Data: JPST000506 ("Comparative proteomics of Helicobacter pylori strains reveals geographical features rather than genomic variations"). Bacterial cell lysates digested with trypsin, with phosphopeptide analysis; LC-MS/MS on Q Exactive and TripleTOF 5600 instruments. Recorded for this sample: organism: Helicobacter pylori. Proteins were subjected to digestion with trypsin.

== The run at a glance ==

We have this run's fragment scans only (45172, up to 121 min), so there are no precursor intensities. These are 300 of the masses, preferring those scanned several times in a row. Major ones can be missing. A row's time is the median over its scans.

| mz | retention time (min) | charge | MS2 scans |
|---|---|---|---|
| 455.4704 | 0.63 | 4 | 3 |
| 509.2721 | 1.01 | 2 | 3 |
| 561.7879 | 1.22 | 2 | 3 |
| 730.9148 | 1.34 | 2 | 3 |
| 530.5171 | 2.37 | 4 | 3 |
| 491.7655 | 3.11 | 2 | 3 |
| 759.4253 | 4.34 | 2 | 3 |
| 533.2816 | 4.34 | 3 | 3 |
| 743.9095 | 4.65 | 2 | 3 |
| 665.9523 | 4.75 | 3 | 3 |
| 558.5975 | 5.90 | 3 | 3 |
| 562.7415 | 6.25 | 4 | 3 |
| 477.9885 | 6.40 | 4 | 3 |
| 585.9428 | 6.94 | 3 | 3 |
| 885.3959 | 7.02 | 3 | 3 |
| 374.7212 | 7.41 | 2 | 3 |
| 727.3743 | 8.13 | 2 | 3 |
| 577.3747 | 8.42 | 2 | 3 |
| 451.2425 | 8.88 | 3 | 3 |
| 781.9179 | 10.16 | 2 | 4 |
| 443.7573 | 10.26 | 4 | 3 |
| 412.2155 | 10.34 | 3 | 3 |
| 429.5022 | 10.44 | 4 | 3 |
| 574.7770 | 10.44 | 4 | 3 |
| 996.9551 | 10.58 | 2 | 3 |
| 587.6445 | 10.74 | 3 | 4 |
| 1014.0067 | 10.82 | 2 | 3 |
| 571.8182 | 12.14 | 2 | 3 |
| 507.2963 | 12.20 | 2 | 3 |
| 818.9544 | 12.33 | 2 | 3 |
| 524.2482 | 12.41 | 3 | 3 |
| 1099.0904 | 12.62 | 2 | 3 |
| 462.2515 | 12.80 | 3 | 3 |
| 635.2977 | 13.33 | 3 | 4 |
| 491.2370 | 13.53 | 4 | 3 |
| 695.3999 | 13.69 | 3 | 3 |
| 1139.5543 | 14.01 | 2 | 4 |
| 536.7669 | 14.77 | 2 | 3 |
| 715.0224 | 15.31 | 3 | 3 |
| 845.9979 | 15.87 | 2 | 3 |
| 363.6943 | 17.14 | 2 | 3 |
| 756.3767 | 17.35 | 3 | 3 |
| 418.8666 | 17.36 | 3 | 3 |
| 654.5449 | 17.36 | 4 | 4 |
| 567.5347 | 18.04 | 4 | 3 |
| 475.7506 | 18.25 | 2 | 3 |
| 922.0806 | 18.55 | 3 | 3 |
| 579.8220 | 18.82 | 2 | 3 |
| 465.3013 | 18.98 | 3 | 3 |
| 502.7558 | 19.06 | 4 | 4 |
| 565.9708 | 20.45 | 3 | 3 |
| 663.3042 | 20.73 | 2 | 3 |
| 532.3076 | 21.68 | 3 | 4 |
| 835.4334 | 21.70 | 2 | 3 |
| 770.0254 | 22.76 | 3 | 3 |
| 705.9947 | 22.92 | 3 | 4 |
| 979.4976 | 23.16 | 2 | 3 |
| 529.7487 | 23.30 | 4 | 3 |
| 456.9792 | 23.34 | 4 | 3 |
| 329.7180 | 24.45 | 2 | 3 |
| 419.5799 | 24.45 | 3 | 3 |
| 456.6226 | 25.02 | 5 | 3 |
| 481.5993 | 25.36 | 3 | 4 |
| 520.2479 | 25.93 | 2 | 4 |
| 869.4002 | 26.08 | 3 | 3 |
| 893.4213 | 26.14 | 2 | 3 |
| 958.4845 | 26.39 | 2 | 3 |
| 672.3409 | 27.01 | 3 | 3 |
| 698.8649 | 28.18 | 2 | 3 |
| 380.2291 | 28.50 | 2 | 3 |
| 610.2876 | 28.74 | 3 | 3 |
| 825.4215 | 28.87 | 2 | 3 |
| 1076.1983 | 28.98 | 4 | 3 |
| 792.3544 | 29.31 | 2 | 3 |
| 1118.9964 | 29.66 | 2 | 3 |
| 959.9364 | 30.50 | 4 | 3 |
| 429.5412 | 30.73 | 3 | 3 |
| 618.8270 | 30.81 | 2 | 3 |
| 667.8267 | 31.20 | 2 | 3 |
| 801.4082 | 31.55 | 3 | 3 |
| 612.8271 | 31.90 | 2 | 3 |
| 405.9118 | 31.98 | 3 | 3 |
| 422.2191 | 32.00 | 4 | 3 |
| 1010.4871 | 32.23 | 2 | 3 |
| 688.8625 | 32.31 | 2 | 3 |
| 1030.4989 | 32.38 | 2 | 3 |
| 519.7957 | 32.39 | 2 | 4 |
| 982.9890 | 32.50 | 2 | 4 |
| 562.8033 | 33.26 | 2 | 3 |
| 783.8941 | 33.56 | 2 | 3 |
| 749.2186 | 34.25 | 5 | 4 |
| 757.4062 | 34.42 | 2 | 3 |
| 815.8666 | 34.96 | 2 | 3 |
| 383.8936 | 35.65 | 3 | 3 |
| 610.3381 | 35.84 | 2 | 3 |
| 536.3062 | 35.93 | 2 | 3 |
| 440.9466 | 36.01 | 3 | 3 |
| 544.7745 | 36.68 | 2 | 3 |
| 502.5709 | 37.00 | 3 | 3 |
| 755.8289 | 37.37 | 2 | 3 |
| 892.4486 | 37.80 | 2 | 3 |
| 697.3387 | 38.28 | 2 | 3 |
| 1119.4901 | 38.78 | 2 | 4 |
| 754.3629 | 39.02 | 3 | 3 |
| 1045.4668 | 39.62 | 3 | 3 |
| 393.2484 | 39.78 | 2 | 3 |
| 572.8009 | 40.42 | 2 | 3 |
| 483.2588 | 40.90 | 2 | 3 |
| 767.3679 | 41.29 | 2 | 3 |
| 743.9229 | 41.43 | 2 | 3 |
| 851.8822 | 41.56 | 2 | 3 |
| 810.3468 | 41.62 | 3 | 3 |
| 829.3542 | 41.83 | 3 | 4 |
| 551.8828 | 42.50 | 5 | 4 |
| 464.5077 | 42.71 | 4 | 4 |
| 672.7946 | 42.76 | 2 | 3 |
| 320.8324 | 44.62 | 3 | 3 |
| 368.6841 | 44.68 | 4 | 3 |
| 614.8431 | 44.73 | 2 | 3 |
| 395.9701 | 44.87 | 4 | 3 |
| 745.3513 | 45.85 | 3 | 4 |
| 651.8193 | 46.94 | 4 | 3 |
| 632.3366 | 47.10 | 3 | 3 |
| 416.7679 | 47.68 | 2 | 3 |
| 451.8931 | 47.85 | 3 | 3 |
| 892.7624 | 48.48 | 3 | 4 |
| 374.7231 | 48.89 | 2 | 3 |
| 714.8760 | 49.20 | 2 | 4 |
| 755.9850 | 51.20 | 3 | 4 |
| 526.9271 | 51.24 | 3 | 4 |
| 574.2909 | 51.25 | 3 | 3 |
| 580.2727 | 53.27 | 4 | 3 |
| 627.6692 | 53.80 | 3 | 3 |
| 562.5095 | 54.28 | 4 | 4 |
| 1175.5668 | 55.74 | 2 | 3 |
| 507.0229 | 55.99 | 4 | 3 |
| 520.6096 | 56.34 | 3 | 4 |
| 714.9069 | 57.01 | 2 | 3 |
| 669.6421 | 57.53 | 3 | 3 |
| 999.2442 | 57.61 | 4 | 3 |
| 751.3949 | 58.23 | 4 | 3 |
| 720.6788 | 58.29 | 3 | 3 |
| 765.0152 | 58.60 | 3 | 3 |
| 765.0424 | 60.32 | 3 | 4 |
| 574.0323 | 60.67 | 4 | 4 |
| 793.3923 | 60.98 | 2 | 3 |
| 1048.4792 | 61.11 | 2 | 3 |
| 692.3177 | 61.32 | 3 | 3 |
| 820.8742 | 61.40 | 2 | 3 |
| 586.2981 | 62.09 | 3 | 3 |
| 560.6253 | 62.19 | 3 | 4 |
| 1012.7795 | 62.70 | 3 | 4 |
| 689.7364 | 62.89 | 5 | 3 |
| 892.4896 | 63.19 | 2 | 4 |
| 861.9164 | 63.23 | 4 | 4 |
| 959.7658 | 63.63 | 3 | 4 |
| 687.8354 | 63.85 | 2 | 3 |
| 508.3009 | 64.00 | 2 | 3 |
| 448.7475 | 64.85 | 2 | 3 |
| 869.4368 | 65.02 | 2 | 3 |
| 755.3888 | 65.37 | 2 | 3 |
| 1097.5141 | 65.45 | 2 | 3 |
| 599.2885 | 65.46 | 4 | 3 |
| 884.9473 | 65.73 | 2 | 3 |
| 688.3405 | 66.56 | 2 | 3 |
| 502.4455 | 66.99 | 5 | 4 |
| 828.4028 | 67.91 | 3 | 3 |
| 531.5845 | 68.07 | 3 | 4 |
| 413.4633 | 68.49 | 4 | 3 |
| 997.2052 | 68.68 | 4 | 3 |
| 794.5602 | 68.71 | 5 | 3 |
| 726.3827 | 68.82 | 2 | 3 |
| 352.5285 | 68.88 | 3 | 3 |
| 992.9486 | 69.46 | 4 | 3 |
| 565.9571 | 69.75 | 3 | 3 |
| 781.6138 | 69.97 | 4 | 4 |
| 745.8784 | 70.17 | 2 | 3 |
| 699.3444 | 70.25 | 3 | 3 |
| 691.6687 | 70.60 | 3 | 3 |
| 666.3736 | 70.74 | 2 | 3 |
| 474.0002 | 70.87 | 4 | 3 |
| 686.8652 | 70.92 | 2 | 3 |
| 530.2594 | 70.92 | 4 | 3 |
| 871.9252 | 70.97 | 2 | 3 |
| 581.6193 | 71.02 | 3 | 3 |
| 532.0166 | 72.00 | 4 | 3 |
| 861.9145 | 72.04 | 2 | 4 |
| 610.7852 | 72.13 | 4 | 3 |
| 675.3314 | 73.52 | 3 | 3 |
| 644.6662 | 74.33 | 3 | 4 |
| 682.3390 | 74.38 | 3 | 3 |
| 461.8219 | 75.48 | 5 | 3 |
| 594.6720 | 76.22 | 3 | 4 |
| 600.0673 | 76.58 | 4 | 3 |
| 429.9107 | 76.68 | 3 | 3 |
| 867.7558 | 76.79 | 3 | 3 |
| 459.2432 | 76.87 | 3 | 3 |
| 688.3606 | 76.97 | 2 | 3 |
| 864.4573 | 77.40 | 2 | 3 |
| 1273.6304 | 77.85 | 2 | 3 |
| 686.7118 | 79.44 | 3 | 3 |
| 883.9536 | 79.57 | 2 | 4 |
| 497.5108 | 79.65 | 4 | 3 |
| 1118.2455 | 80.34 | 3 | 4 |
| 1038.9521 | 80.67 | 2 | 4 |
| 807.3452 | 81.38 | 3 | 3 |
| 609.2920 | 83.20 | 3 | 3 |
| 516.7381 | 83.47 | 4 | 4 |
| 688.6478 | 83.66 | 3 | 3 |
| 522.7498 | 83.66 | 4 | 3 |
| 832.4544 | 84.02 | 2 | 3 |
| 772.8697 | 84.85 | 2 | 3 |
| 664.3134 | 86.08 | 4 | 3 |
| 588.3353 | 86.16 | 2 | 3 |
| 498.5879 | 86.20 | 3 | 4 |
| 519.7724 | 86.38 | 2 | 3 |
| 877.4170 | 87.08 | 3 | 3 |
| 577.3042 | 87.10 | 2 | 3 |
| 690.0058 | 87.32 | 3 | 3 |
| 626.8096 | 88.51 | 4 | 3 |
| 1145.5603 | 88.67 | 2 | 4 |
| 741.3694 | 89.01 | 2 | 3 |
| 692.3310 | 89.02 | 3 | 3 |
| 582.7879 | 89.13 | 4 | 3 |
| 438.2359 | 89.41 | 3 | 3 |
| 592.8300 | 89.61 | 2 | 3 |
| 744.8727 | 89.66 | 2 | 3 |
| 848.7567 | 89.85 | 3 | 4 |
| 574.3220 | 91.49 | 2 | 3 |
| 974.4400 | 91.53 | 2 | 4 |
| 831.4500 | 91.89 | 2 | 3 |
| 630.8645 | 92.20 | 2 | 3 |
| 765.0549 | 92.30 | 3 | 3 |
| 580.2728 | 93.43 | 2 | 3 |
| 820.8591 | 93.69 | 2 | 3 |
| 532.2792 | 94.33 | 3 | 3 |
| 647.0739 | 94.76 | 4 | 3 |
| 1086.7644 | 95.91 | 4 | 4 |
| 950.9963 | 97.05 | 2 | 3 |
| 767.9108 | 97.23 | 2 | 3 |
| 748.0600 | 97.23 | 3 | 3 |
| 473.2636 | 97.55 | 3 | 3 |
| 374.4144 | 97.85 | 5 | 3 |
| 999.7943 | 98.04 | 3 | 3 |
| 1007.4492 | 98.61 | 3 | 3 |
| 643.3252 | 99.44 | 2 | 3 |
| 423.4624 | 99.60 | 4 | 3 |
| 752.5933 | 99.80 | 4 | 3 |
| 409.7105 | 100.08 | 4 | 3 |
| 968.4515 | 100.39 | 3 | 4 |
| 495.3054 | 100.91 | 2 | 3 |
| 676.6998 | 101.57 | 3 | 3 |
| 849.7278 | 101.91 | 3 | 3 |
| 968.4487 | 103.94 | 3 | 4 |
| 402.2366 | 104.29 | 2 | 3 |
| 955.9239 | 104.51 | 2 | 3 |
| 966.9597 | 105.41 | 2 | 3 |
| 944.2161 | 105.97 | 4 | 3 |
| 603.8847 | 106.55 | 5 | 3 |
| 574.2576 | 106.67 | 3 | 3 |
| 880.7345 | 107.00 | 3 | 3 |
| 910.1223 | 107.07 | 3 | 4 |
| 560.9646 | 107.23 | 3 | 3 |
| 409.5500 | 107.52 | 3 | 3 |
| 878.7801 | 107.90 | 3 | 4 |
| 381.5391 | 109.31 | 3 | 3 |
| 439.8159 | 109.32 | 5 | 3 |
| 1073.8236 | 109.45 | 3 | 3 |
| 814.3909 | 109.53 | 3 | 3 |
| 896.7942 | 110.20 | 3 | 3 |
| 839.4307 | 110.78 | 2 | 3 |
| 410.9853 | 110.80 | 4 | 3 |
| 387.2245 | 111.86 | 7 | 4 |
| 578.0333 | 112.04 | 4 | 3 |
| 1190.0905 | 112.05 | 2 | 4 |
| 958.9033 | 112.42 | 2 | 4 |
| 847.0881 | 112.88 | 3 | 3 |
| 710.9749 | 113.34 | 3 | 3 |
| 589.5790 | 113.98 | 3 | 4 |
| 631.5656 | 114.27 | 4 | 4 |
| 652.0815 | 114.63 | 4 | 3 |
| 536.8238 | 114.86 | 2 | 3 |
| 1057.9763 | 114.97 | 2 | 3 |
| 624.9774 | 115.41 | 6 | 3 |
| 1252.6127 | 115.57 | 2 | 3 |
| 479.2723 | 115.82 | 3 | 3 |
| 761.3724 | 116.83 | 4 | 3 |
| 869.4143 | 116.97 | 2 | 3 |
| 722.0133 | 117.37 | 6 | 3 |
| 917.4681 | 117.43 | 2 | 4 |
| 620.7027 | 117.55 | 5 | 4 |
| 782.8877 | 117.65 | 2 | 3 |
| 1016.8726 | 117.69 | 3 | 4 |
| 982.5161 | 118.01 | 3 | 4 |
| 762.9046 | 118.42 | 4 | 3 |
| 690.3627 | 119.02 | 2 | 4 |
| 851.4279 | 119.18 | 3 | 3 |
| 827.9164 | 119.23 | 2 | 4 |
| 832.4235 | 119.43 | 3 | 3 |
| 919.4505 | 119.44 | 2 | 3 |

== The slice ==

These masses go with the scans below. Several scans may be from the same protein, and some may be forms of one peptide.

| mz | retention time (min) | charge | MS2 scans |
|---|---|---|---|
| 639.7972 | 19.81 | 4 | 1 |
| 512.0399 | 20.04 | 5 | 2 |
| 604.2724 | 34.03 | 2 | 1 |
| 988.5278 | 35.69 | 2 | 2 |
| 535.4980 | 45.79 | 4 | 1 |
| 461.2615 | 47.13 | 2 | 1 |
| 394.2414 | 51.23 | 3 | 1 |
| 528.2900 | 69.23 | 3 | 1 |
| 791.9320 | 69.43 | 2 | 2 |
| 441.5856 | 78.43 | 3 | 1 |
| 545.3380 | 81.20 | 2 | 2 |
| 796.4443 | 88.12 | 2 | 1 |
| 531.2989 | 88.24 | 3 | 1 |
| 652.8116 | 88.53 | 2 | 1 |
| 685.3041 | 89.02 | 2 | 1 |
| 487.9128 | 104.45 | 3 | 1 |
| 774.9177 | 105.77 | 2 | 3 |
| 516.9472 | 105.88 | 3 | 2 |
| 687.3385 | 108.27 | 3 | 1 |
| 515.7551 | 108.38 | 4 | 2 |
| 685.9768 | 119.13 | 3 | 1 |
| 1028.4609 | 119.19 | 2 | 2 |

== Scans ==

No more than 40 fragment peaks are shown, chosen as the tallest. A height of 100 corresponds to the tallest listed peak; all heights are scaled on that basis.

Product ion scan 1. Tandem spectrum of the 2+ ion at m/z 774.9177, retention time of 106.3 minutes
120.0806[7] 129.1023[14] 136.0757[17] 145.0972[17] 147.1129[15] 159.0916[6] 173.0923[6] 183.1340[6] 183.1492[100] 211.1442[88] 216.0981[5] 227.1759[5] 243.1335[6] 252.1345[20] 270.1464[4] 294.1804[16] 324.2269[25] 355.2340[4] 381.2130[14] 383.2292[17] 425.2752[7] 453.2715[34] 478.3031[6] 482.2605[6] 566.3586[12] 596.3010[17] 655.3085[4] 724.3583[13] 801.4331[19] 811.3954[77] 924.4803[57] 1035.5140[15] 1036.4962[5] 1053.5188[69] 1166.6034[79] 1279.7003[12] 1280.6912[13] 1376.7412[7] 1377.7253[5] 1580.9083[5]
Peak assignments: immonium F = 120.0806 | y(1)-H2O+ = 129.1023 | a(2)+ = 145.0972 | y(1)+ = 147.1129 | b(2)+ = 173.0923 | internal PL-CO = 183.1492 | internal PL = 211.1442 | internal SQ = 216.0981 | internal LL = 227.1759 | internal LE = 243.1335 | b(3)-H2O+ = 252.1345 | b(3)+ = 270.1464 | y(2)+ = 294.1804 | internal PLL = 324.2269 | a(4)+ = 355.2340 | y(3)+ = 381.2130 | b(4)+ = 383.2292 | internal TPLL = 425.2752 | internal PLLE = 453.2715 | b(5)-H2O+ = 478.3031 | y(4)+ = 482.2605 | internal PLLEL = 566.3586 | y(5)+ = 596.3010 | y(6)+ = 724.3583 | y(7)+ = 811.3954 | y(8)+ = 924.4803 | y(9)-H2O+ = 1035.5140 | y(9)-NH3+ = 1036.4962 | y(9)+ = 1053.5188 | y(10)+ = 1166.6034 | y(11)+ = 1279.7003 | y(12)+ = 1376.7412
Leading candidate: ATPLLELSQNTSFK
How sure: confident, 99%
Other contenders: none
Protein: Alpha-(1,3)-fucosyltransferase (fucTa, Q9L8S4)

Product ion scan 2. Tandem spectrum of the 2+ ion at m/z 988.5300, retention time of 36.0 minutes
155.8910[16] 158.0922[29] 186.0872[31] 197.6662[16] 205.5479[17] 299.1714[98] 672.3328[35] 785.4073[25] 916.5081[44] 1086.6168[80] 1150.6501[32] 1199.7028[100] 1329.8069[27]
Peak assignments: a(2)+ = 158.0922 | b(2)+ = 186.0872 | b(3)+ = 299.1714 | b(7)+ = 672.3328 | b(8)+ = 785.4073
Leading candidate: NALSSQAIIATNM(ox)SNLALK
How sure: tentative, 60%
Other contenders: none
Protein: a variant or close relative of Phosphoglucosamine mutase (glmM, P25177), if the peptide is right

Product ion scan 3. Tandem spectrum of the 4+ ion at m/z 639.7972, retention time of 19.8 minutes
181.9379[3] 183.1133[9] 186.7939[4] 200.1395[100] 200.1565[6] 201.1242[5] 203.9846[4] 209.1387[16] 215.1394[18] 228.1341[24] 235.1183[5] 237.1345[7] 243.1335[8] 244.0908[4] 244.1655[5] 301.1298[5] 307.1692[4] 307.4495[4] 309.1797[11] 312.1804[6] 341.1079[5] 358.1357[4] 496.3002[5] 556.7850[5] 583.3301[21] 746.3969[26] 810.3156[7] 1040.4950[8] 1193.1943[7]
Peak assignments: a(2)+ = 200.1395 | internal TI = 215.1394 | b(2)+ = 228.1341 | internal LE = 243.1335 | internal YH = 301.1298 | y(2)+ = 312.1804 | y(4)+ = 496.3002 | y(5)+ = 583.3301 | y(6)+ = 746.3969
Leading candidate: NILENDTIYHC(cam)NDAHYSALHR
How sure: fairly confident, 90%
Other contenders: none
Protein: Alpha-(1,3)-fucosyltransferase (fucTa, Q9L8S4)

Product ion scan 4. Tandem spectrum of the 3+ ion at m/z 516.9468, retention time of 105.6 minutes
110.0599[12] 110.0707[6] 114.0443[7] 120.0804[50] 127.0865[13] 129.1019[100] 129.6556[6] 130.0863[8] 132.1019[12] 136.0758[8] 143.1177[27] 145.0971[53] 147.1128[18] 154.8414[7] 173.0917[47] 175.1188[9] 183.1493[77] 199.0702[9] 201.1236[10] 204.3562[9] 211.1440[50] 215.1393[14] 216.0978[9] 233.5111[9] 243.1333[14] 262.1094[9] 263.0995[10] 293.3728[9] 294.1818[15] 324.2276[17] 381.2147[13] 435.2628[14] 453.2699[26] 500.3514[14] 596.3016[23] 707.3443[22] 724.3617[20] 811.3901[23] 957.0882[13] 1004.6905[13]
The same neutral mass as scan 1, at another charge. The peaks in common include that scan's b(2)+, y(1)+, y(2)+, y(3)+, y(5)+, y(6)+ and y(7)+.
Peak assignments: immonium F = 120.0804 | y(1)-H2O+ = 129.1019 | y(1)-NH3+ = 130.0863 | a(2)+ = 145.0971 | y(1)+ = 147.1128 | b(2)+ = 173.0917 | y(2)+ = 294.1818 | internal PLL = 324.2276 | y(3)+ = 381.2147 | internal PLLE = 453.2699 | y(5)+ = 596.3016 | y(6)-NH3+ = 707.3443 | y(6)+ = 724.3617 | y(7)+ = 811.3901
Leading candidate: ATPLLELSQNTSFK
How sure: confident, 99%
Other contenders: none
Protein: Alpha-(1,3)-fucosyltransferase (fucTa, Q9L8S4)

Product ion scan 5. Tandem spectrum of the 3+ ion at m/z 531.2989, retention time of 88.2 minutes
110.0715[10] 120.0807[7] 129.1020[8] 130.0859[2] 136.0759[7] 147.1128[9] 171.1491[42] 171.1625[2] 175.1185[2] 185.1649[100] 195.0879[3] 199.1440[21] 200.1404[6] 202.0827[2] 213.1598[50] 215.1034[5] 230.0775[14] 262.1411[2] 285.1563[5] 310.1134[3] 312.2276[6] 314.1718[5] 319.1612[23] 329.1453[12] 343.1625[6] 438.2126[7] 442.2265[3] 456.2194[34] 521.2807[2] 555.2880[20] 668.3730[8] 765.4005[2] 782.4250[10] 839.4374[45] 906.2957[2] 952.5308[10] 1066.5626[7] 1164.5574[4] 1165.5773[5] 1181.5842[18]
Peak assignments: immonium H = 110.0715 | y(1)-H2O+ = 129.1020 | y(1)-NH3+ = 130.0859 | y(1)+ = 147.1128 | internal VV-CO = 171.1491 | a(2)+ = 185.1649 | internal HG = 195.0879 | internal VV = 199.1440 | internal DN-CO = 202.0827 | b(2)+ = 213.1598 | internal VD = 215.1034 | internal DN = 230.0775 | y(2)+ = 262.1411 | internal NLG = 285.1563 | internal HGD = 310.1134 | b(3)+ = 312.2276 | internal VVD = 314.1718 | y(3)+ = 319.1612 | internal VDN = 329.1453 | internal DNL = 343.1625 | y(4)-H2O+ = 438.2126 | internal VDNL = 442.2265 | y(4)+ = 456.2194 | y(5)+ = 555.2880 | y(6)+ = 668.3730 | y(8)+ = 839.4374 | y(10)+ = 1066.5626 | y(11)-NH3+ = 1164.5574 | y(11)+ = 1181.5842
Leading candidate: LVVVDNLGNIVHGDK
How sure: confident, 99%
Other contenders: none
Protein: Phosphoglucosamine mutase (glmM, P25177)

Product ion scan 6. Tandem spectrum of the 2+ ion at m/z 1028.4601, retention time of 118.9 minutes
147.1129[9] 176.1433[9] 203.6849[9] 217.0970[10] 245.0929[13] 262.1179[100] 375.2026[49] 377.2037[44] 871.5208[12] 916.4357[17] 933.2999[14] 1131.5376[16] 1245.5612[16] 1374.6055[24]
Peak assignments: y(1)+ = 147.1129 | b(2)-NH3+ = 245.0929 | b(2)+ = 262.1179 | b(3)+ = 375.2026 | y(3)+ = 377.2037 | y(8)+ = 916.4357 | y(10)+ = 1131.5376 | y(11)+ = 1245.5612 | y(12)+ = 1374.6055
Leading candidate: FNLC(cam)FENSQGYGYVTEK
How sure: confident, 99%
Other contenders: none
Protein: Alpha-(1,3)-fucosyltransferase (fucTa, Q9L8S4)

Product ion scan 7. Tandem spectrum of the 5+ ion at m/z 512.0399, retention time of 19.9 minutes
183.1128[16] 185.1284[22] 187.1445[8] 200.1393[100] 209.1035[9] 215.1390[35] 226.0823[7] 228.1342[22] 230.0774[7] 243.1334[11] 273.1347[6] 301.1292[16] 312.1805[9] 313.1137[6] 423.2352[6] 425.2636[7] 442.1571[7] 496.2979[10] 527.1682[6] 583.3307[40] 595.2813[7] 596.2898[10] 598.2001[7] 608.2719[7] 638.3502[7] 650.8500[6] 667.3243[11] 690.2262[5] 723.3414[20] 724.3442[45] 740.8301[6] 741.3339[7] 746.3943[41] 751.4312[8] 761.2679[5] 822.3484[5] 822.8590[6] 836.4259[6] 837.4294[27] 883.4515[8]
The same neutral mass as scan 3, at another charge and at about the same time. Shared peaks include scan 3's b(2)+, y(2)+, y(4)+, y(5)+ and y(6)+.
Peak assignments: internal TI-CO = 187.1445 | a(2)+ = 200.1393 | internal AH = 209.1035 | internal TI = 215.1390 | b(2)+ = 228.1342 | internal ND = 230.0774 | internal LE = 243.1334 | internal YH-CO = 273.1347 | internal YH = 301.1292 | y(2)+ = 312.1805 | y(3)+ = 425.2636 | y(4)+ = 496.2979 | internal HC(cam)ND = 527.1682 | y(5)+ = 583.3307 | y(12)++ = 740.8301 | y(12)++ iso1 = 741.3339 | y(6)+ = 746.3943 | y(7)+ = 883.4515
Leading candidate: NILENDTIYHC(cam)NDAHYSALHR
How sure: fairly confident, 90%
Other contenders: none
Protein: Alpha-(1,3)-fucosyltransferase (fucTa, Q9L8S4)
Apparently also in the isolation window: ALLGAGDTFR/2 at m/z 510.78, with b(2)+ = 185.1284 | y(3)+ = 423.2352 | y(5)+ = 595.2813 | y(7)+ = 723.3414 | y(8)+ = 836.4259

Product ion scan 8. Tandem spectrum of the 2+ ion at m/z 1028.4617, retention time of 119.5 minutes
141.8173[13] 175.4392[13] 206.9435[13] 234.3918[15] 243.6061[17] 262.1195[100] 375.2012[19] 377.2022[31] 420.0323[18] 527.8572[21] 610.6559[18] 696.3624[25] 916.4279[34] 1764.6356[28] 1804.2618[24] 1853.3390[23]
The same precursor as scan 6. The peaks in common include that scan's b(2)+, b(3)+, y(3)+ and y(8)+.
Peak assignments: b(2)+ = 262.1195 | b(3)+ = 375.2012 | y(3)+ = 377.2022 | y(6)+ = 696.3624 | y(8)+ = 916.4279
Leading candidate: FNLC(cam)FENSQGYGYVTEK
How sure: fairly confident, 90%
Other contenders: none
Protein: Alpha-(1,3)-fucosyltransferase (fucTa, Q9L8S4)

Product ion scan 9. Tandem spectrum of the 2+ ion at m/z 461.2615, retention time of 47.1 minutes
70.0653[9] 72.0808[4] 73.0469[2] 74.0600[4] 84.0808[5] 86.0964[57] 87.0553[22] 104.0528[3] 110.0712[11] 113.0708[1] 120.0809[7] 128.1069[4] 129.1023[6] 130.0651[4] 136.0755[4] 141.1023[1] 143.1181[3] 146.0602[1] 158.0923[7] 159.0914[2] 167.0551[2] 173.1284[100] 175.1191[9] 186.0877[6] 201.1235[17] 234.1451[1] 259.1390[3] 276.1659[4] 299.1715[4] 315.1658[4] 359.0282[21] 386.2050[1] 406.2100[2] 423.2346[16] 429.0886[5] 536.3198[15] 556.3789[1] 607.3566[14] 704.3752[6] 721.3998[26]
Peak assignments: immonium T = 74.0600 | immonium L/I = 86.0964 | immonium N = 87.0553 | immonium F = 120.0809 | y(1)-NH3+ = 158.0923 | a(2)+ = 173.1284 | y(1)+ = 175.1191 | internal NA = 186.0877 | b(2)+ = 201.1235 | y(2)-NH3+ = 259.1390 | y(2)+ = 276.1659 | internal LNA = 299.1715 | b(3)+ = 315.1658 | b(4)+ = 386.2050 | y(3)-NH3+ = 406.2100 | y(3)+ = 423.2346 | y(4)+ = 536.3198 | y(5)+ = 607.3566 | y(6)-NH3+ = 704.3752 | y(6)+ = 721.3998
Leading candidate: SLNALFTR
How sure: confident, 99%
Other contenders: none
Protein: Phosphatidylserine decarboxylase proenzyme (psd, A0A2T6SRH6)

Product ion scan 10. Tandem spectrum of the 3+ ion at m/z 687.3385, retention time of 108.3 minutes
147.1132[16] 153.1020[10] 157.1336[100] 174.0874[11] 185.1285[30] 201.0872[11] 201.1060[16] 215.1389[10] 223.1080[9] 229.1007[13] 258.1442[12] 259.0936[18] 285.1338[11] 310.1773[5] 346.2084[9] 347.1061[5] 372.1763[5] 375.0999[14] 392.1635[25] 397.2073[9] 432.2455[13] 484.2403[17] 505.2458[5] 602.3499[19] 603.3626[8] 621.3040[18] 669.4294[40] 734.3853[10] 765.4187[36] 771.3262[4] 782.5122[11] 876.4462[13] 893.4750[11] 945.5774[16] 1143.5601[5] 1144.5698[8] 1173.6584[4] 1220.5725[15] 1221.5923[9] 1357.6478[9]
Peak assignments: y(1)+ = 147.1132 | a(2)+ = 157.1336 | b(2)+ = 185.1285 | y(2)+ = 310.1773 | internal IEE = 372.1763 | y(3)+ = 397.2073 | y(4)+ = 484.2403 | y(5)+ = 621.3040 | y(6)+ = 734.3853 | y(10)+ = 1220.5725 | y(11)+ = 1357.6478
Leading candidate: AIEEIFHDEELLHSSYK
How sure: confident, 99%
Other contenders: none
Protein: Phosphoglucosamine mutase (glmM, P25177)

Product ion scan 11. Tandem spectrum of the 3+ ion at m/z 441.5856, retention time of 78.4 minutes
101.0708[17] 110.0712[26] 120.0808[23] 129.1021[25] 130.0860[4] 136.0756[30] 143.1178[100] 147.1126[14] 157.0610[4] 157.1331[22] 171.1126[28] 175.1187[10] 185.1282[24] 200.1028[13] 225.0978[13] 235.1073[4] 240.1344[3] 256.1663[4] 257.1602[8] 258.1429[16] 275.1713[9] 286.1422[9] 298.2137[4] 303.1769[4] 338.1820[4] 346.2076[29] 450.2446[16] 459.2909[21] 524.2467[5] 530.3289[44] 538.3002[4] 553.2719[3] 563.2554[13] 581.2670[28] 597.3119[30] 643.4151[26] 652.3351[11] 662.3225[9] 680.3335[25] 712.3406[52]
Peak assignments: immonium Q = 101.0708 | immonium H = 110.0712 | y(1)-H2O+ = 129.1021 | y(1)-NH3+ = 130.0860 | y(1)+ = 147.1126 | b(2)+ = 225.0978 | internal ALA = 256.1663 | y(2)-H2O+ = 257.1602 | y(2)-NH3+ = 258.1429 | y(2)+ = 275.1713 | internal IAL = 298.2137 | b(3)+ = 338.1820 | y(3)+ = 346.2076 | y(4)+ = 459.2909 | b(5)+ = 524.2467 | y(5)+ = 530.3289 | a(6)+ = 553.2719 | b(6)-H2O+ = 563.2554 | b(6)+ = 581.2670 | y(6)+ = 643.4151 | b(7)-H2O+ = 662.3225 | b(7)+ = 680.3335
Leading candidate: HSIADGVIALAQK
How sure: confident, 99%
Other contenders: none
Protein: DUF374 domain-containing protein (HPATCC43504_01474, A0AAD1DCL4)

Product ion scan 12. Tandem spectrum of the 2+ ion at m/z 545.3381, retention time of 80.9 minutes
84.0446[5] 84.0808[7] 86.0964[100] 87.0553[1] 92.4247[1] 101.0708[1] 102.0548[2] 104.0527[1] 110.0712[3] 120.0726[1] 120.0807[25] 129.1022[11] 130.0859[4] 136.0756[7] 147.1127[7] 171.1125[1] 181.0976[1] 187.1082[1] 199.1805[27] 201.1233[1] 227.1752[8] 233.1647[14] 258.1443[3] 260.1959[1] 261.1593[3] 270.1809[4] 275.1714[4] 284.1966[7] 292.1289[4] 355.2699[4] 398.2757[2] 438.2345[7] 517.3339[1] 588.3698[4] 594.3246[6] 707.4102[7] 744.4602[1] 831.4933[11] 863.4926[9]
Peak assignments: immonium Q-NH3 = 84.0446 | immonium K-NH3 = 84.0808 | immonium L/I = 86.0964 | immonium Q = 101.0708 | y(1)-H2O+ = 129.1022 | y(1)-NH3+ = 130.0859 | immonium Y = 136.0756 | y(1)+ = 147.1127 | internal LG = 171.1125 | a(2)+ = 199.1805 | b(2)+ = 227.1752 | y(2)-NH3+ = 258.1443 | internal LGV = 270.1809 | y(2)+ = 275.1714 | b(3)+ = 284.1966 | internal YQ = 292.1289 | y(3)+ = 438.2345 | y(5)+ = 594.3246 | y(6)+ = 707.4102 | y(8)+ = 863.4926
Leading candidate: LLGVLGVYQK
How sure: confident, 99%
Other contenders: none
Protein: Phosphoglucosamine mutase (glmM, P25177)

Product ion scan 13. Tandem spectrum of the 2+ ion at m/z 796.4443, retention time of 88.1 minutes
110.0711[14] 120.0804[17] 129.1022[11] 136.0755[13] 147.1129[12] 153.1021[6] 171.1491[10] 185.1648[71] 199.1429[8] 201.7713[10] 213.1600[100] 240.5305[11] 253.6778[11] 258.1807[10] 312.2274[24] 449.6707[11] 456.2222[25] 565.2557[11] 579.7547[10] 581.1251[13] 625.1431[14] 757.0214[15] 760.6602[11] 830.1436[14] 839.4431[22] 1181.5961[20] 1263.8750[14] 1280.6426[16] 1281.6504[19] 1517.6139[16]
The same neutral mass as scan 5, at another charge and at about the same time. Recurring here: scan 5's b(2)+, b(3)+, y(1)+, y(4)+, y(8)+ and y(11)+.
Peak assignments: immonium H = 110.0711 | y(1)-H2O+ = 129.1022 | y(1)+ = 147.1129 | internal VV-CO = 171.1491 | a(2)+ = 185.1648 | internal VV = 199.1429 | b(2)+ = 213.1600 | b(3)+ = 312.2274 | y(4)+ = 456.2222 | y(8)+ = 839.4431 | y(11)+ = 1181.5961 | y(12)+ = 1280.6426 | y(12)+ iso1 = 1281.6504
Leading candidate: LVVVDNLGNIVHGDK
How sure: fairly confident, 90%
Other contenders: none
Protein: Phosphoglucosamine mutase (glmM, P25177)

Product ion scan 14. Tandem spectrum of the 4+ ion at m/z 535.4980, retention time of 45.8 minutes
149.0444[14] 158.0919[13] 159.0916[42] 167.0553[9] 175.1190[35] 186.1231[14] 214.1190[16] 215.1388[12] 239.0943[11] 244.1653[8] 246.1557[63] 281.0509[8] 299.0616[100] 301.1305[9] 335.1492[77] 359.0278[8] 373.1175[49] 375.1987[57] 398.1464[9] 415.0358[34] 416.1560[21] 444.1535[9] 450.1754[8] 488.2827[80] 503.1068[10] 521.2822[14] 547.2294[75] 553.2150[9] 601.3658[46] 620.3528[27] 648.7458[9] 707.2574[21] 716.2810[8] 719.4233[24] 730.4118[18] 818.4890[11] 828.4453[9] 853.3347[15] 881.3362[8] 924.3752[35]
Peak assignments: y(1)-NH3+ = 158.0919 | y(1)+ = 175.1190 | y(2)+ = 246.1557 | internal PC(cam)D = 373.1175 | y(3)+ = 375.1987 | b(3)-H2O+ = 398.1464 | b(3)+ = 416.1560 | internal APC(cam)D = 444.1535 | y(4)+ = 488.2827 | b(4)+ = 553.2150 | y(5)+ = 601.3658 | b(10)++ = 648.7458 | b(5)+ = 716.2810 | y(6)+ = 730.4118 | b(6)+ = 853.3347 | b(7)+ = 924.3752
Leading candidate: DYHHYHAPC(cam)DLEILEAR
How sure: confident, 99%
Other contenders: none
Protein: Phosphatidylserine decarboxylase proenzyme (psd, A0A2T6SRH6)
Apparently also in the isolation window: IAHQAVVVNVGASWC(cam)PDC(cam)R/4 at m/z 535.51, with y(2)+ = 335.1492 | y(3)+ = 450.1754 | b(5)+ = 521.2822 | y(4)+ = 547.2294 | b(6)+ = 620.3528 | y(5)+ = 707.2574 | b(7)+ = 719.4233 | b(8)+ = 818.4890

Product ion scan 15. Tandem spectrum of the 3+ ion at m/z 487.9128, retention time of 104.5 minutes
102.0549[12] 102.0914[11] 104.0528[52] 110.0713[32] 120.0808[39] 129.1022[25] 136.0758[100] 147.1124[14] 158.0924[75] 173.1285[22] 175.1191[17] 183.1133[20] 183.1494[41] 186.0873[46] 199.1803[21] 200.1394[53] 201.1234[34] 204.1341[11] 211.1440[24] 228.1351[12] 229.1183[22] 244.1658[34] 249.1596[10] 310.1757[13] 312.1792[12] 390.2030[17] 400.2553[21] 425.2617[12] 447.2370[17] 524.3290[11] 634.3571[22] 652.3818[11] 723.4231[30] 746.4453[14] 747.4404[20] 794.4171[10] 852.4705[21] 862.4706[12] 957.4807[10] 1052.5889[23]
Peak assignments: immonium M = 104.0528 | immonium H = 110.0713 | y(1)-H2O+ = 129.1022 | immonium Y = 136.0758 | y(1)+ = 147.1124 | y(2)+ = 310.1757 | y(3)+ = 447.2370 | y(6)+ = 794.4171 | y(7)+ = 957.4807
Leading candidate: MPLYYAYLHYK
How sure: confident, 99%
Other contenders: none
Protein: Alpha-(1,3)-fucosyltransferase (fucTa, Q9L8S4)

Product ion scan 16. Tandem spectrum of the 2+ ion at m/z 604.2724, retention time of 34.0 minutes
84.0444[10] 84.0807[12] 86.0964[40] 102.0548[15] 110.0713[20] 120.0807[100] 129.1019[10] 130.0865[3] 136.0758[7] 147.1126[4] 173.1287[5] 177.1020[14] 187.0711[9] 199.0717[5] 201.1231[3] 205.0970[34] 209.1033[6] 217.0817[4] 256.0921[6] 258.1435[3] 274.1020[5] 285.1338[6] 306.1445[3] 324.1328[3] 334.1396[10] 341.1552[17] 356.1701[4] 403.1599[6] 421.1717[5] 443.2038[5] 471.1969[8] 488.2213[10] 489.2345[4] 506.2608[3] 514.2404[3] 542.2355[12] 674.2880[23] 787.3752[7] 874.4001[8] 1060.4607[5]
Peak assignments: immonium E-H2O = 84.0444 | immonium L/I = 86.0964 | immonium E = 102.0548 | immonium H = 110.0713 | immonium F = 120.0807 | internal SI-CO = 173.1287 | a(2)+ = 177.1020 | y(2)-NH3+ = 187.0711 | internal ES-H2O = 199.0717 | internal SI = 201.1231 | b(2)+ = 205.0970 | internal HA = 209.1033 | internal ES = 217.0817 | internal GES-H2O = 256.0921 | internal SIG = 258.1435 | internal GES = 274.1020 | internal FH = 285.1338 | a(3)+ = 306.1445 | y(3)-NH3+ = 324.1328 | b(3)+ = 334.1396 | y(3)+ = 341.1552 | internal FHA = 356.1701 | b(4)-H2O+ = 403.1599 | b(4)+ = 421.1717 | y(4)-NH3+ = 471.1969 | y(4)+ = 488.2213 | y(6)+ = 674.2880 | y(7)+ = 787.3752 | y(8)+ = 874.4001 | y(10)+ = 1060.4607
Leading candidate: FGESIGEFHAN
How sure: confident, 99%
Other contenders: none
Protein: Phosphatidylserine decarboxylase proenzyme (psd, A0A2T6SRH6)

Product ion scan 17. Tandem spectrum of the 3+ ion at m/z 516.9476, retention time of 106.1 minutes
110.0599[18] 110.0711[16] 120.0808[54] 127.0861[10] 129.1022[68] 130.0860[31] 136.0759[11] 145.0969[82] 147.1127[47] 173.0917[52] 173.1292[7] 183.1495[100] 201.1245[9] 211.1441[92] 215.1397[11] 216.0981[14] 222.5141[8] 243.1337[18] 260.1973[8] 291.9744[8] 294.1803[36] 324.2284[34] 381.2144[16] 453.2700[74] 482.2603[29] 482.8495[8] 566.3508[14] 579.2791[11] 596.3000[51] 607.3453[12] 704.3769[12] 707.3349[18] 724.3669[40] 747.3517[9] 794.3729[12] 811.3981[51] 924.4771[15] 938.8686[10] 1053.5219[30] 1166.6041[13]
Same neutral mass as scan 1, at another charge and at about the same time. Shared peaks include that scan's y(3)+, y(4)+, y(5)+, y(6)+, y(7)+, y(8)+, y(9)+ and y(10)+.
Peak assignments: immonium F = 120.0808 | y(1)-H2O+ = 129.1022 | y(1)-NH3+ = 130.0860 | a(2)+ = 145.0969 | y(1)+ = 147.1127 | b(2)+ = 173.0917 | internal LS-CO = 173.1292 | internal PL-CO = 183.1495 | internal LS = 201.1245 | internal PL = 211.1441 | internal LE-CO = 215.1397 | internal SQ = 216.0981 | internal LE = 243.1337 | y(2)+ = 294.1803 | internal PLL = 324.2284 | y(3)+ = 381.2144 | internal PLLE = 453.2700 | y(4)+ = 482.2603 | internal PLLEL = 566.3508 | y(5)-NH3+ = 579.2791 | y(5)+ = 596.3000 | b(6)-H2O+ = 607.3453 | y(6)-NH3+ = 707.3349 | y(6)+ = 724.3669 | y(7)-NH3+ = 794.3729 | y(7)+ = 811.3981 | y(8)+ = 924.4771 | y(9)+ = 1053.5219 | y(10)+ = 1166.6041
Leading candidate: ATPLLELSQNTSFK
How sure: confident, 99%
Other contenders: none
Protein: Alpha-(1,3)-fucosyltransferase (fucTa, Q9L8S4)

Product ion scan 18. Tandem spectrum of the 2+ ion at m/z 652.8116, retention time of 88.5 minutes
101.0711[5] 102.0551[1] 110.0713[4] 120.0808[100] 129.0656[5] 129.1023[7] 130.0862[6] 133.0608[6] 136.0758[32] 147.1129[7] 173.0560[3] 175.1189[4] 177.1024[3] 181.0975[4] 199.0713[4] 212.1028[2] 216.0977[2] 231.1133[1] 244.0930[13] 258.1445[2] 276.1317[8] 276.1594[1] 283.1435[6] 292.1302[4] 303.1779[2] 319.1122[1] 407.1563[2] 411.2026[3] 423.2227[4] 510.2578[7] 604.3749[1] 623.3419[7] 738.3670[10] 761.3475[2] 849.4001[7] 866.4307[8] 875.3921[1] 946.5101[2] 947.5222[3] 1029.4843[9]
Peak assignments: a(2)+ = 101.0711 | immonium E = 102.0551 | immonium F = 120.0808 | b(2)+ = 129.0656 | y(1)-H2O+ = 129.1023 | y(1)-NH3+ = 130.0862 | immonium Y = 136.0758 | y(1)+ = 147.1129 | internal QD-CO = 216.0977 | internal QD = 244.0930 | y(2)-H2O+ = 258.1445 | b(3)+ = 276.1317 | y(2)+ = 276.1594 | internal YQ = 292.1302 | internal YQD = 407.1563 | y(3)+ = 423.2227 | y(4)+ = 510.2578 | y(5)+ = 623.3419 | y(6)+ = 738.3670 | y(7)-NH3+ = 849.4001 | y(7)+ = 866.4307 | b(9)+ = 1029.4843
Leading candidate: AGFYQDLSFEK
How sure: confident, 99%
Other contenders: none
Protein: Alpha-(1,3)-fucosyltransferase (fucTa, Q9L8S4)

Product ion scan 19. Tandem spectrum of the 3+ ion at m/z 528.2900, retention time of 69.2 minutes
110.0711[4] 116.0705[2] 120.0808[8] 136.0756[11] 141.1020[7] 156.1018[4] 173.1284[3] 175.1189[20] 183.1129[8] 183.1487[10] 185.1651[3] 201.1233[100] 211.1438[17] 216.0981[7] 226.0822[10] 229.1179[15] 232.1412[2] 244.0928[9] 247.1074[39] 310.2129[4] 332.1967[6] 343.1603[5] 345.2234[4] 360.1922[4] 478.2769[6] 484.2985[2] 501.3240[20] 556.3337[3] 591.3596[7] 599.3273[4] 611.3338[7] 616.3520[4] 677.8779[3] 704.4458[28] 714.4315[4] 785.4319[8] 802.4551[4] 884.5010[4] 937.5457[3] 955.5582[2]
Peak assignments: y(1)+ = 175.1189 | internal PL-CO = 183.1487 | a(2)+ = 201.1233 | internal PL = 211.1438 | internal NE-CO = 216.0981 | internal NE-H2O = 226.0822 | b(2)+ = 229.1179 | internal NE = 244.0928 | internal PLV = 310.2129 | b(3)+ = 343.1603 | y(4)-NH3+ = 484.2985 | y(4)+ = 501.3240 | y(10)++ = 556.3337 | y(5)-NH3+ = 599.3273 | y(5)+ = 616.3520 | y(12)++ = 677.8779 | y(7)-NH3+ = 785.4319 | y(7)+ = 802.4551 | y(8)-NH3+ = 884.5010
Leading candidate: DLNEPLVSVDGLRR
How sure: confident, 99%
Other contenders: none
Protein: a variant or close relative of Alpha-(1,3)-fucosyltransferase (fucTa, Q9L8S4)

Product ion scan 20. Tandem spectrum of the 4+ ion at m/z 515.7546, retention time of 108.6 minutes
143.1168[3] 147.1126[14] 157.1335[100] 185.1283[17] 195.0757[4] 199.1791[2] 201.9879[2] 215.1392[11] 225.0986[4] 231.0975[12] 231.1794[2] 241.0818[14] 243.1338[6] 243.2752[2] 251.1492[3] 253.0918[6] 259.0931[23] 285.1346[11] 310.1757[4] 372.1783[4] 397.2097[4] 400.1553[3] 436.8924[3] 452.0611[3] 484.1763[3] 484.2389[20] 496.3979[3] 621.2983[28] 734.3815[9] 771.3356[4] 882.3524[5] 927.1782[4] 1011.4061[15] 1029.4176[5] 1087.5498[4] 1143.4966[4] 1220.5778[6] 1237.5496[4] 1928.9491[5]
The same neutral mass as scan 10, in a different charge state and at about the same time. The peaks in common include that scan's b(2)+, y(1)+, y(2)+, y(3)+, y(4)+, y(5)+, y(6)+ and y(10)+.
Peak assignments: y(1)+ = 147.1126 | a(2)+ = 157.1335 | b(2)+ = 185.1283 | internal IE-CO = 215.1392 | internal HS = 225.0986 | internal EE-CO = 231.0975 | internal EE-H2O = 241.0818 | internal IE = 243.1338 | internal LH = 251.1492 | internal HD = 253.0918 | internal EE = 259.0931 | internal FH = 285.1346 | y(2)+ = 310.1757 | internal IEE = 372.1783 | y(3)+ = 397.2097 | y(4)+ = 484.2389 | y(5)+ = 621.2983 | y(6)+ = 734.3815 | y(9)-H2O+ = 1087.5498 | y(10)+ = 1220.5778
Leading candidate: AIEEIFHDEELLHSSYK
How sure: confident, 99%
Other contenders: none
Protein: Phosphoglucosamine mutase (glmM, P25177)

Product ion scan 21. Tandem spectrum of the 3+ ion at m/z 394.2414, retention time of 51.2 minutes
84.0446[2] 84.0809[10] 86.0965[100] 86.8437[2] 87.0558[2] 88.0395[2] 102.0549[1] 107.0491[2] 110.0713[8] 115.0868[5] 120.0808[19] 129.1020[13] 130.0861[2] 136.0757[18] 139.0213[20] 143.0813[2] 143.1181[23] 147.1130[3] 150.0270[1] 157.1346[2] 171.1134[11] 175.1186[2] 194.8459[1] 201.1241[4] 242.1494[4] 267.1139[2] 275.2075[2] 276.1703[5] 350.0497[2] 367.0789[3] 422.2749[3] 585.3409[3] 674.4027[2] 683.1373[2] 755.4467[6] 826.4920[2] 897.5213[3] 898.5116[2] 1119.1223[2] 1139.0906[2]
Peak assignments: immonium K-NH3 = 84.0809 | immonium L/I = 86.0965 | internal AA-CO = 115.0868 | immonium F = 120.0808 | y(1)-H2O+ = 129.1020 | y(1)-NH3+ = 130.0861 | immonium Y = 136.0757 | internal AA = 143.0813 | a(2)+ = 143.1181 | y(1)+ = 147.1130 | b(2)+ = 171.1134 | internal GIA = 242.1494 | y(2)+ = 275.2075 | internal FK = 276.1703 | y(3)+ = 422.2749 | y(4)+ = 585.3409 | y(6)+ = 755.4467 | y(7)+ = 826.4920 | y(8)+ = 897.5213
Leading candidate: LGIAAGLYFKK
How sure: confident, 99%
Other contenders: none
Protein: Phosphoglucosamine mutase (glmM, P25177)

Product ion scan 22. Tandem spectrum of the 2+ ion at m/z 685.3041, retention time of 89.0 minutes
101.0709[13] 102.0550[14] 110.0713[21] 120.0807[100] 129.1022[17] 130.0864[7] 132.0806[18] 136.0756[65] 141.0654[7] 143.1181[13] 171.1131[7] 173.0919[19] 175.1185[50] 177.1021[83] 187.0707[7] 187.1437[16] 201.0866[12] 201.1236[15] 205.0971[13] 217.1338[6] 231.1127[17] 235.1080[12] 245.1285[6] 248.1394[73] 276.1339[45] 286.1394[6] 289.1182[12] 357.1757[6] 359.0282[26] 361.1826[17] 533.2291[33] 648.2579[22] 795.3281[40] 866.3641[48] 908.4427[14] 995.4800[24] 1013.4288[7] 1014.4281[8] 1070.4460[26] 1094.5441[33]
Peak assignments: immonium F = 120.0807 | y(1)+ = 175.1185 | b(2)+ = 187.0707 | internal GFA = 276.1339 | internal DLG = 286.1394 | b(4)+ = 357.1757 | y(3)+ = 361.1826 | y(5)+ = 533.2291 | y(6)+ = 648.2579 | y(7)+ = 795.3281 | y(8)+ = 866.3641 | y(9)+ = 1013.4288 | y(9)+ iso1 = 1014.4281 | y(10)+ = 1070.4460
Leading candidate: ADLGFAFDGDADR
How sure: confident, 99%
Other contenders: none
Protein: Phosphoglucosamine mutase (glmM, P25177)

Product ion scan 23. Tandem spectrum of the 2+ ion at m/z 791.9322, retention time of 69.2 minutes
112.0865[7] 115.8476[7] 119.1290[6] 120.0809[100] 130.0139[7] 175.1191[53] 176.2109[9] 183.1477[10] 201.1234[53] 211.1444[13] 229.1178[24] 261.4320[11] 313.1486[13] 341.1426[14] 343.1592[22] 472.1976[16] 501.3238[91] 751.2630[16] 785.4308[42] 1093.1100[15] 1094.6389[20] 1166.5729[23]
Same neutral mass as scan 19, at another charge and at about the same time. The peaks in common include that scan's b(2)+, b(3)+, y(1)+ and y(4)+.
Peak assignments: immonium R-NH3 = 112.0865 | y(1)+ = 175.1191 | internal PL-CO = 183.1477 | a(2)+ = 201.1234 | internal PL = 211.1444 | b(2)+ = 229.1178 | internal NEP = 341.1426 | b(3)+ = 343.1592 | b(4)+ = 472.1976 | y(4)+ = 501.3238 | y(7)-NH3+ = 785.4308 | y(10)-NH3+ = 1094.6389
Leading candidate: DLNEPLVSVDGLRR
How sure: fairly confident, 90%
Other contenders: none
Protein: a variant or close relative of Alpha-(1,3)-fucosyltransferase (fucTa, Q9L8S4)

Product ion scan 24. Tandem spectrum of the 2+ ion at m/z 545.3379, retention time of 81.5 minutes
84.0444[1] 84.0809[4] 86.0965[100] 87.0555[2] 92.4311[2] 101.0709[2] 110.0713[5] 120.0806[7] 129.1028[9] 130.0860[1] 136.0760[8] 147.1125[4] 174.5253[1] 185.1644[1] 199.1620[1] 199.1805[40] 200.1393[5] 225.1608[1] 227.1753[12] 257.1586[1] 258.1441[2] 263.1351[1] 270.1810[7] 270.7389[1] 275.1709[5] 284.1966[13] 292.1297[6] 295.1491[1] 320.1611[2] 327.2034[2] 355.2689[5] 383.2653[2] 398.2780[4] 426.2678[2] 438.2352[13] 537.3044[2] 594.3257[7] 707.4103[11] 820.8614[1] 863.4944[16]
Same precursor as scan 12. Recurring here: that scan's b(2)+, b(3)+, y(1)+, y(2)+, y(3)+, y(5)+, y(6)+ and y(8)+.
Peak assignments: immonium Q-NH3 = 84.0444 | immonium K-NH3 = 84.0809 | immonium L/I = 86.0965 | immonium Q = 101.0709 | y(1)-H2O+ = 129.1028 | y(1)-NH3+ = 130.0860 | immonium Y = 136.0760 | y(1)+ = 147.1125 | a(2)+ = 199.1805 | b(2)+ = 227.1753 | y(2)-H2O+ = 257.1586 | y(2)-NH3+ = 258.1441 | internal LGV = 270.1810 | y(2)+ = 275.1709 | b(3)+ = 284.1966 | internal YQ = 292.1297 | internal GVY = 320.1611 | internal GVLG = 327.2034 | a(4)+ = 355.2689 | b(4)+ = 383.2653 | y(3)+ = 438.2352 | y(4)+ = 537.3044 | y(5)+ = 594.3257 | y(6)+ = 707.4103 | y(8)+ = 863.4944
Leading candidate: LLGVLGVYQK
How sure: confident, 99%
Other contenders: none
Protein: Phosphoglucosamine mutase (glmM, P25177)

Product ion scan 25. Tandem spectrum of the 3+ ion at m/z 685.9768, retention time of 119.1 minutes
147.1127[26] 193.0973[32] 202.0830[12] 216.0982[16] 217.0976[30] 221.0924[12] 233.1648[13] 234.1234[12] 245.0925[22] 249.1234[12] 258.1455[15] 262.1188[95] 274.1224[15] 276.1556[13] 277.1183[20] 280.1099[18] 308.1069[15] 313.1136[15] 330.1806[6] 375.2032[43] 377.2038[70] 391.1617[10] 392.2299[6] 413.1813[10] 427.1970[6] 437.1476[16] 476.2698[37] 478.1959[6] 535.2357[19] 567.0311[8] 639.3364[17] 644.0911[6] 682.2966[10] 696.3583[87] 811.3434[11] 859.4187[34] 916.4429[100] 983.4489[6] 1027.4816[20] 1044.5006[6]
The same neutral mass as scan 8, in a different charge state and at about the same time. Recurring here: scan 8's b(2)+, b(3)+, y(3)+, y(6)+ and y(8)+.
Peak assignments: y(1)+ = 147.1127 | internal GY-CO = 193.0973 | internal NS = 202.0830 | internal SQ = 216.0982 | internal GY = 221.0924 | a(2)+ = 234.1234 | b(2)-NH3+ = 245.0925 | internal FE-CO = 249.1234 | y(2)-H2O+ = 258.1455 | b(2)+ = 262.1188 | internal LC(cam) = 274.1224 | y(2)+ = 276.1556 | internal FE = 277.1183 | internal C(cam)F-CO = 280.1099 | internal C(cam)F = 308.1069 | b(3)+ = 375.2032 | y(3)+ = 377.2038 | internal FEN = 391.1617 | internal C(cam)FE = 437.1476 | y(4)+ = 476.2698 | internal FENS = 478.1959 | b(4)+ = 535.2357 | y(5)+ = 639.3364 | b(5)+ = 682.2966 | y(6)+ = 696.3583 | b(6)+ = 811.3434 | y(7)+ = 859.4187 | y(8)+ = 916.4429 | y(9)-NH3+ = 1027.4816 | y(9)+ = 1044.5006
Leading candidate: FNLC(cam)FENSQGYGYVTEK
How sure: confident, 99%
Other contenders: none
Protein: Alpha-(1,3)-fucosyltransferase (fucTa, Q9L8S4)

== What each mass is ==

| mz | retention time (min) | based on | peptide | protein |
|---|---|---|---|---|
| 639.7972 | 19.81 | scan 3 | NILENDTIYHC(cam)NDAHYSALHR | fucTa |
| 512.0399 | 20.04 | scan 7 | NILENDTIYHC(cam)NDAHYSALHR | fucTa |
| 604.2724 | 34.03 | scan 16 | FGESIGEFHAN | psd |
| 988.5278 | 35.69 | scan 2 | NALSSQAIIATNM(ox)SNLALK (uncertain) | a variant or close relative of glmM, if the peptide is right |
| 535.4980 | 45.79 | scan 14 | DYHHYHAPC(cam)DLEILEAR | psd |
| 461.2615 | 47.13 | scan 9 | SLNALFTR | psd |
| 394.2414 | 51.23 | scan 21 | LGIAAGLYFKK | glmM |
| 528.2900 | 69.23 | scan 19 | DLNEPLVSVDGLRR | a variant or close relative of fucTa |
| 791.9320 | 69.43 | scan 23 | DLNEPLVSVDGLRR | a variant or close relative of fucTa |
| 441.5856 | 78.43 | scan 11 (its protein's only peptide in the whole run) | HSIADGVIALAQK | DUF374 domain-containing protein (A0AAD1DCL4) (rests on one peptide) |
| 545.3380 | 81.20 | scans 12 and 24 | LLGVLGVYQK | glmM |
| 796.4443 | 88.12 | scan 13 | LVVVDNLGNIVHGDK | glmM |
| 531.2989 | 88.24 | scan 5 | LVVVDNLGNIVHGDK | glmM |
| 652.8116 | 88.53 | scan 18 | AGFYQDLSFEK | fucTa |
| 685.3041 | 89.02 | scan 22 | ADLGFAFDGDADR | glmM |
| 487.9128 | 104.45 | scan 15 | MPLYYAYLHYK | fucTa |
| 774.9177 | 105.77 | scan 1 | ATPLLELSQNTSFK | fucTa |
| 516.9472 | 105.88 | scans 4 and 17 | ATPLLELSQNTSFK | fucTa |
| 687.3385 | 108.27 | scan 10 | AIEEIFHDEELLHSSYK | glmM |
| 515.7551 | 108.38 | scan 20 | AIEEIFHDEELLHSSYK | glmM |
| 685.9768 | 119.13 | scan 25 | FNLC(cam)FENSQGYGYVTEK | fucTa |
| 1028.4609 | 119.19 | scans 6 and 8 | FNLC(cam)FENSQGYGYVTEK | fucTa |

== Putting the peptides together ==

- Scans 1, 3, 4, 6, 7, 8, 15, 17, 18, 19, 23 and 25: 6 peptides of Alpha-(1,3)-fucosyltransferase (fucTa, Q9L8S4) or of its close relatives.
- Scans 5, 10, 12, 13, 20, 21, 22 and 24: 5 peptides of Phosphoglucosamine mutase (glmM, P25177). These scans cover residues 25-35, 125-141 and 235-272 of its 445 residues. Scan 2 may belong here too.
- Scans 9, 14 and 16: 3 peptides of Phosphatidylserine decarboxylase proenzyme (psd, A0A2T6SRH6). These scans cover residues 51-58, 127-143 and 257-267 of its 268 residues.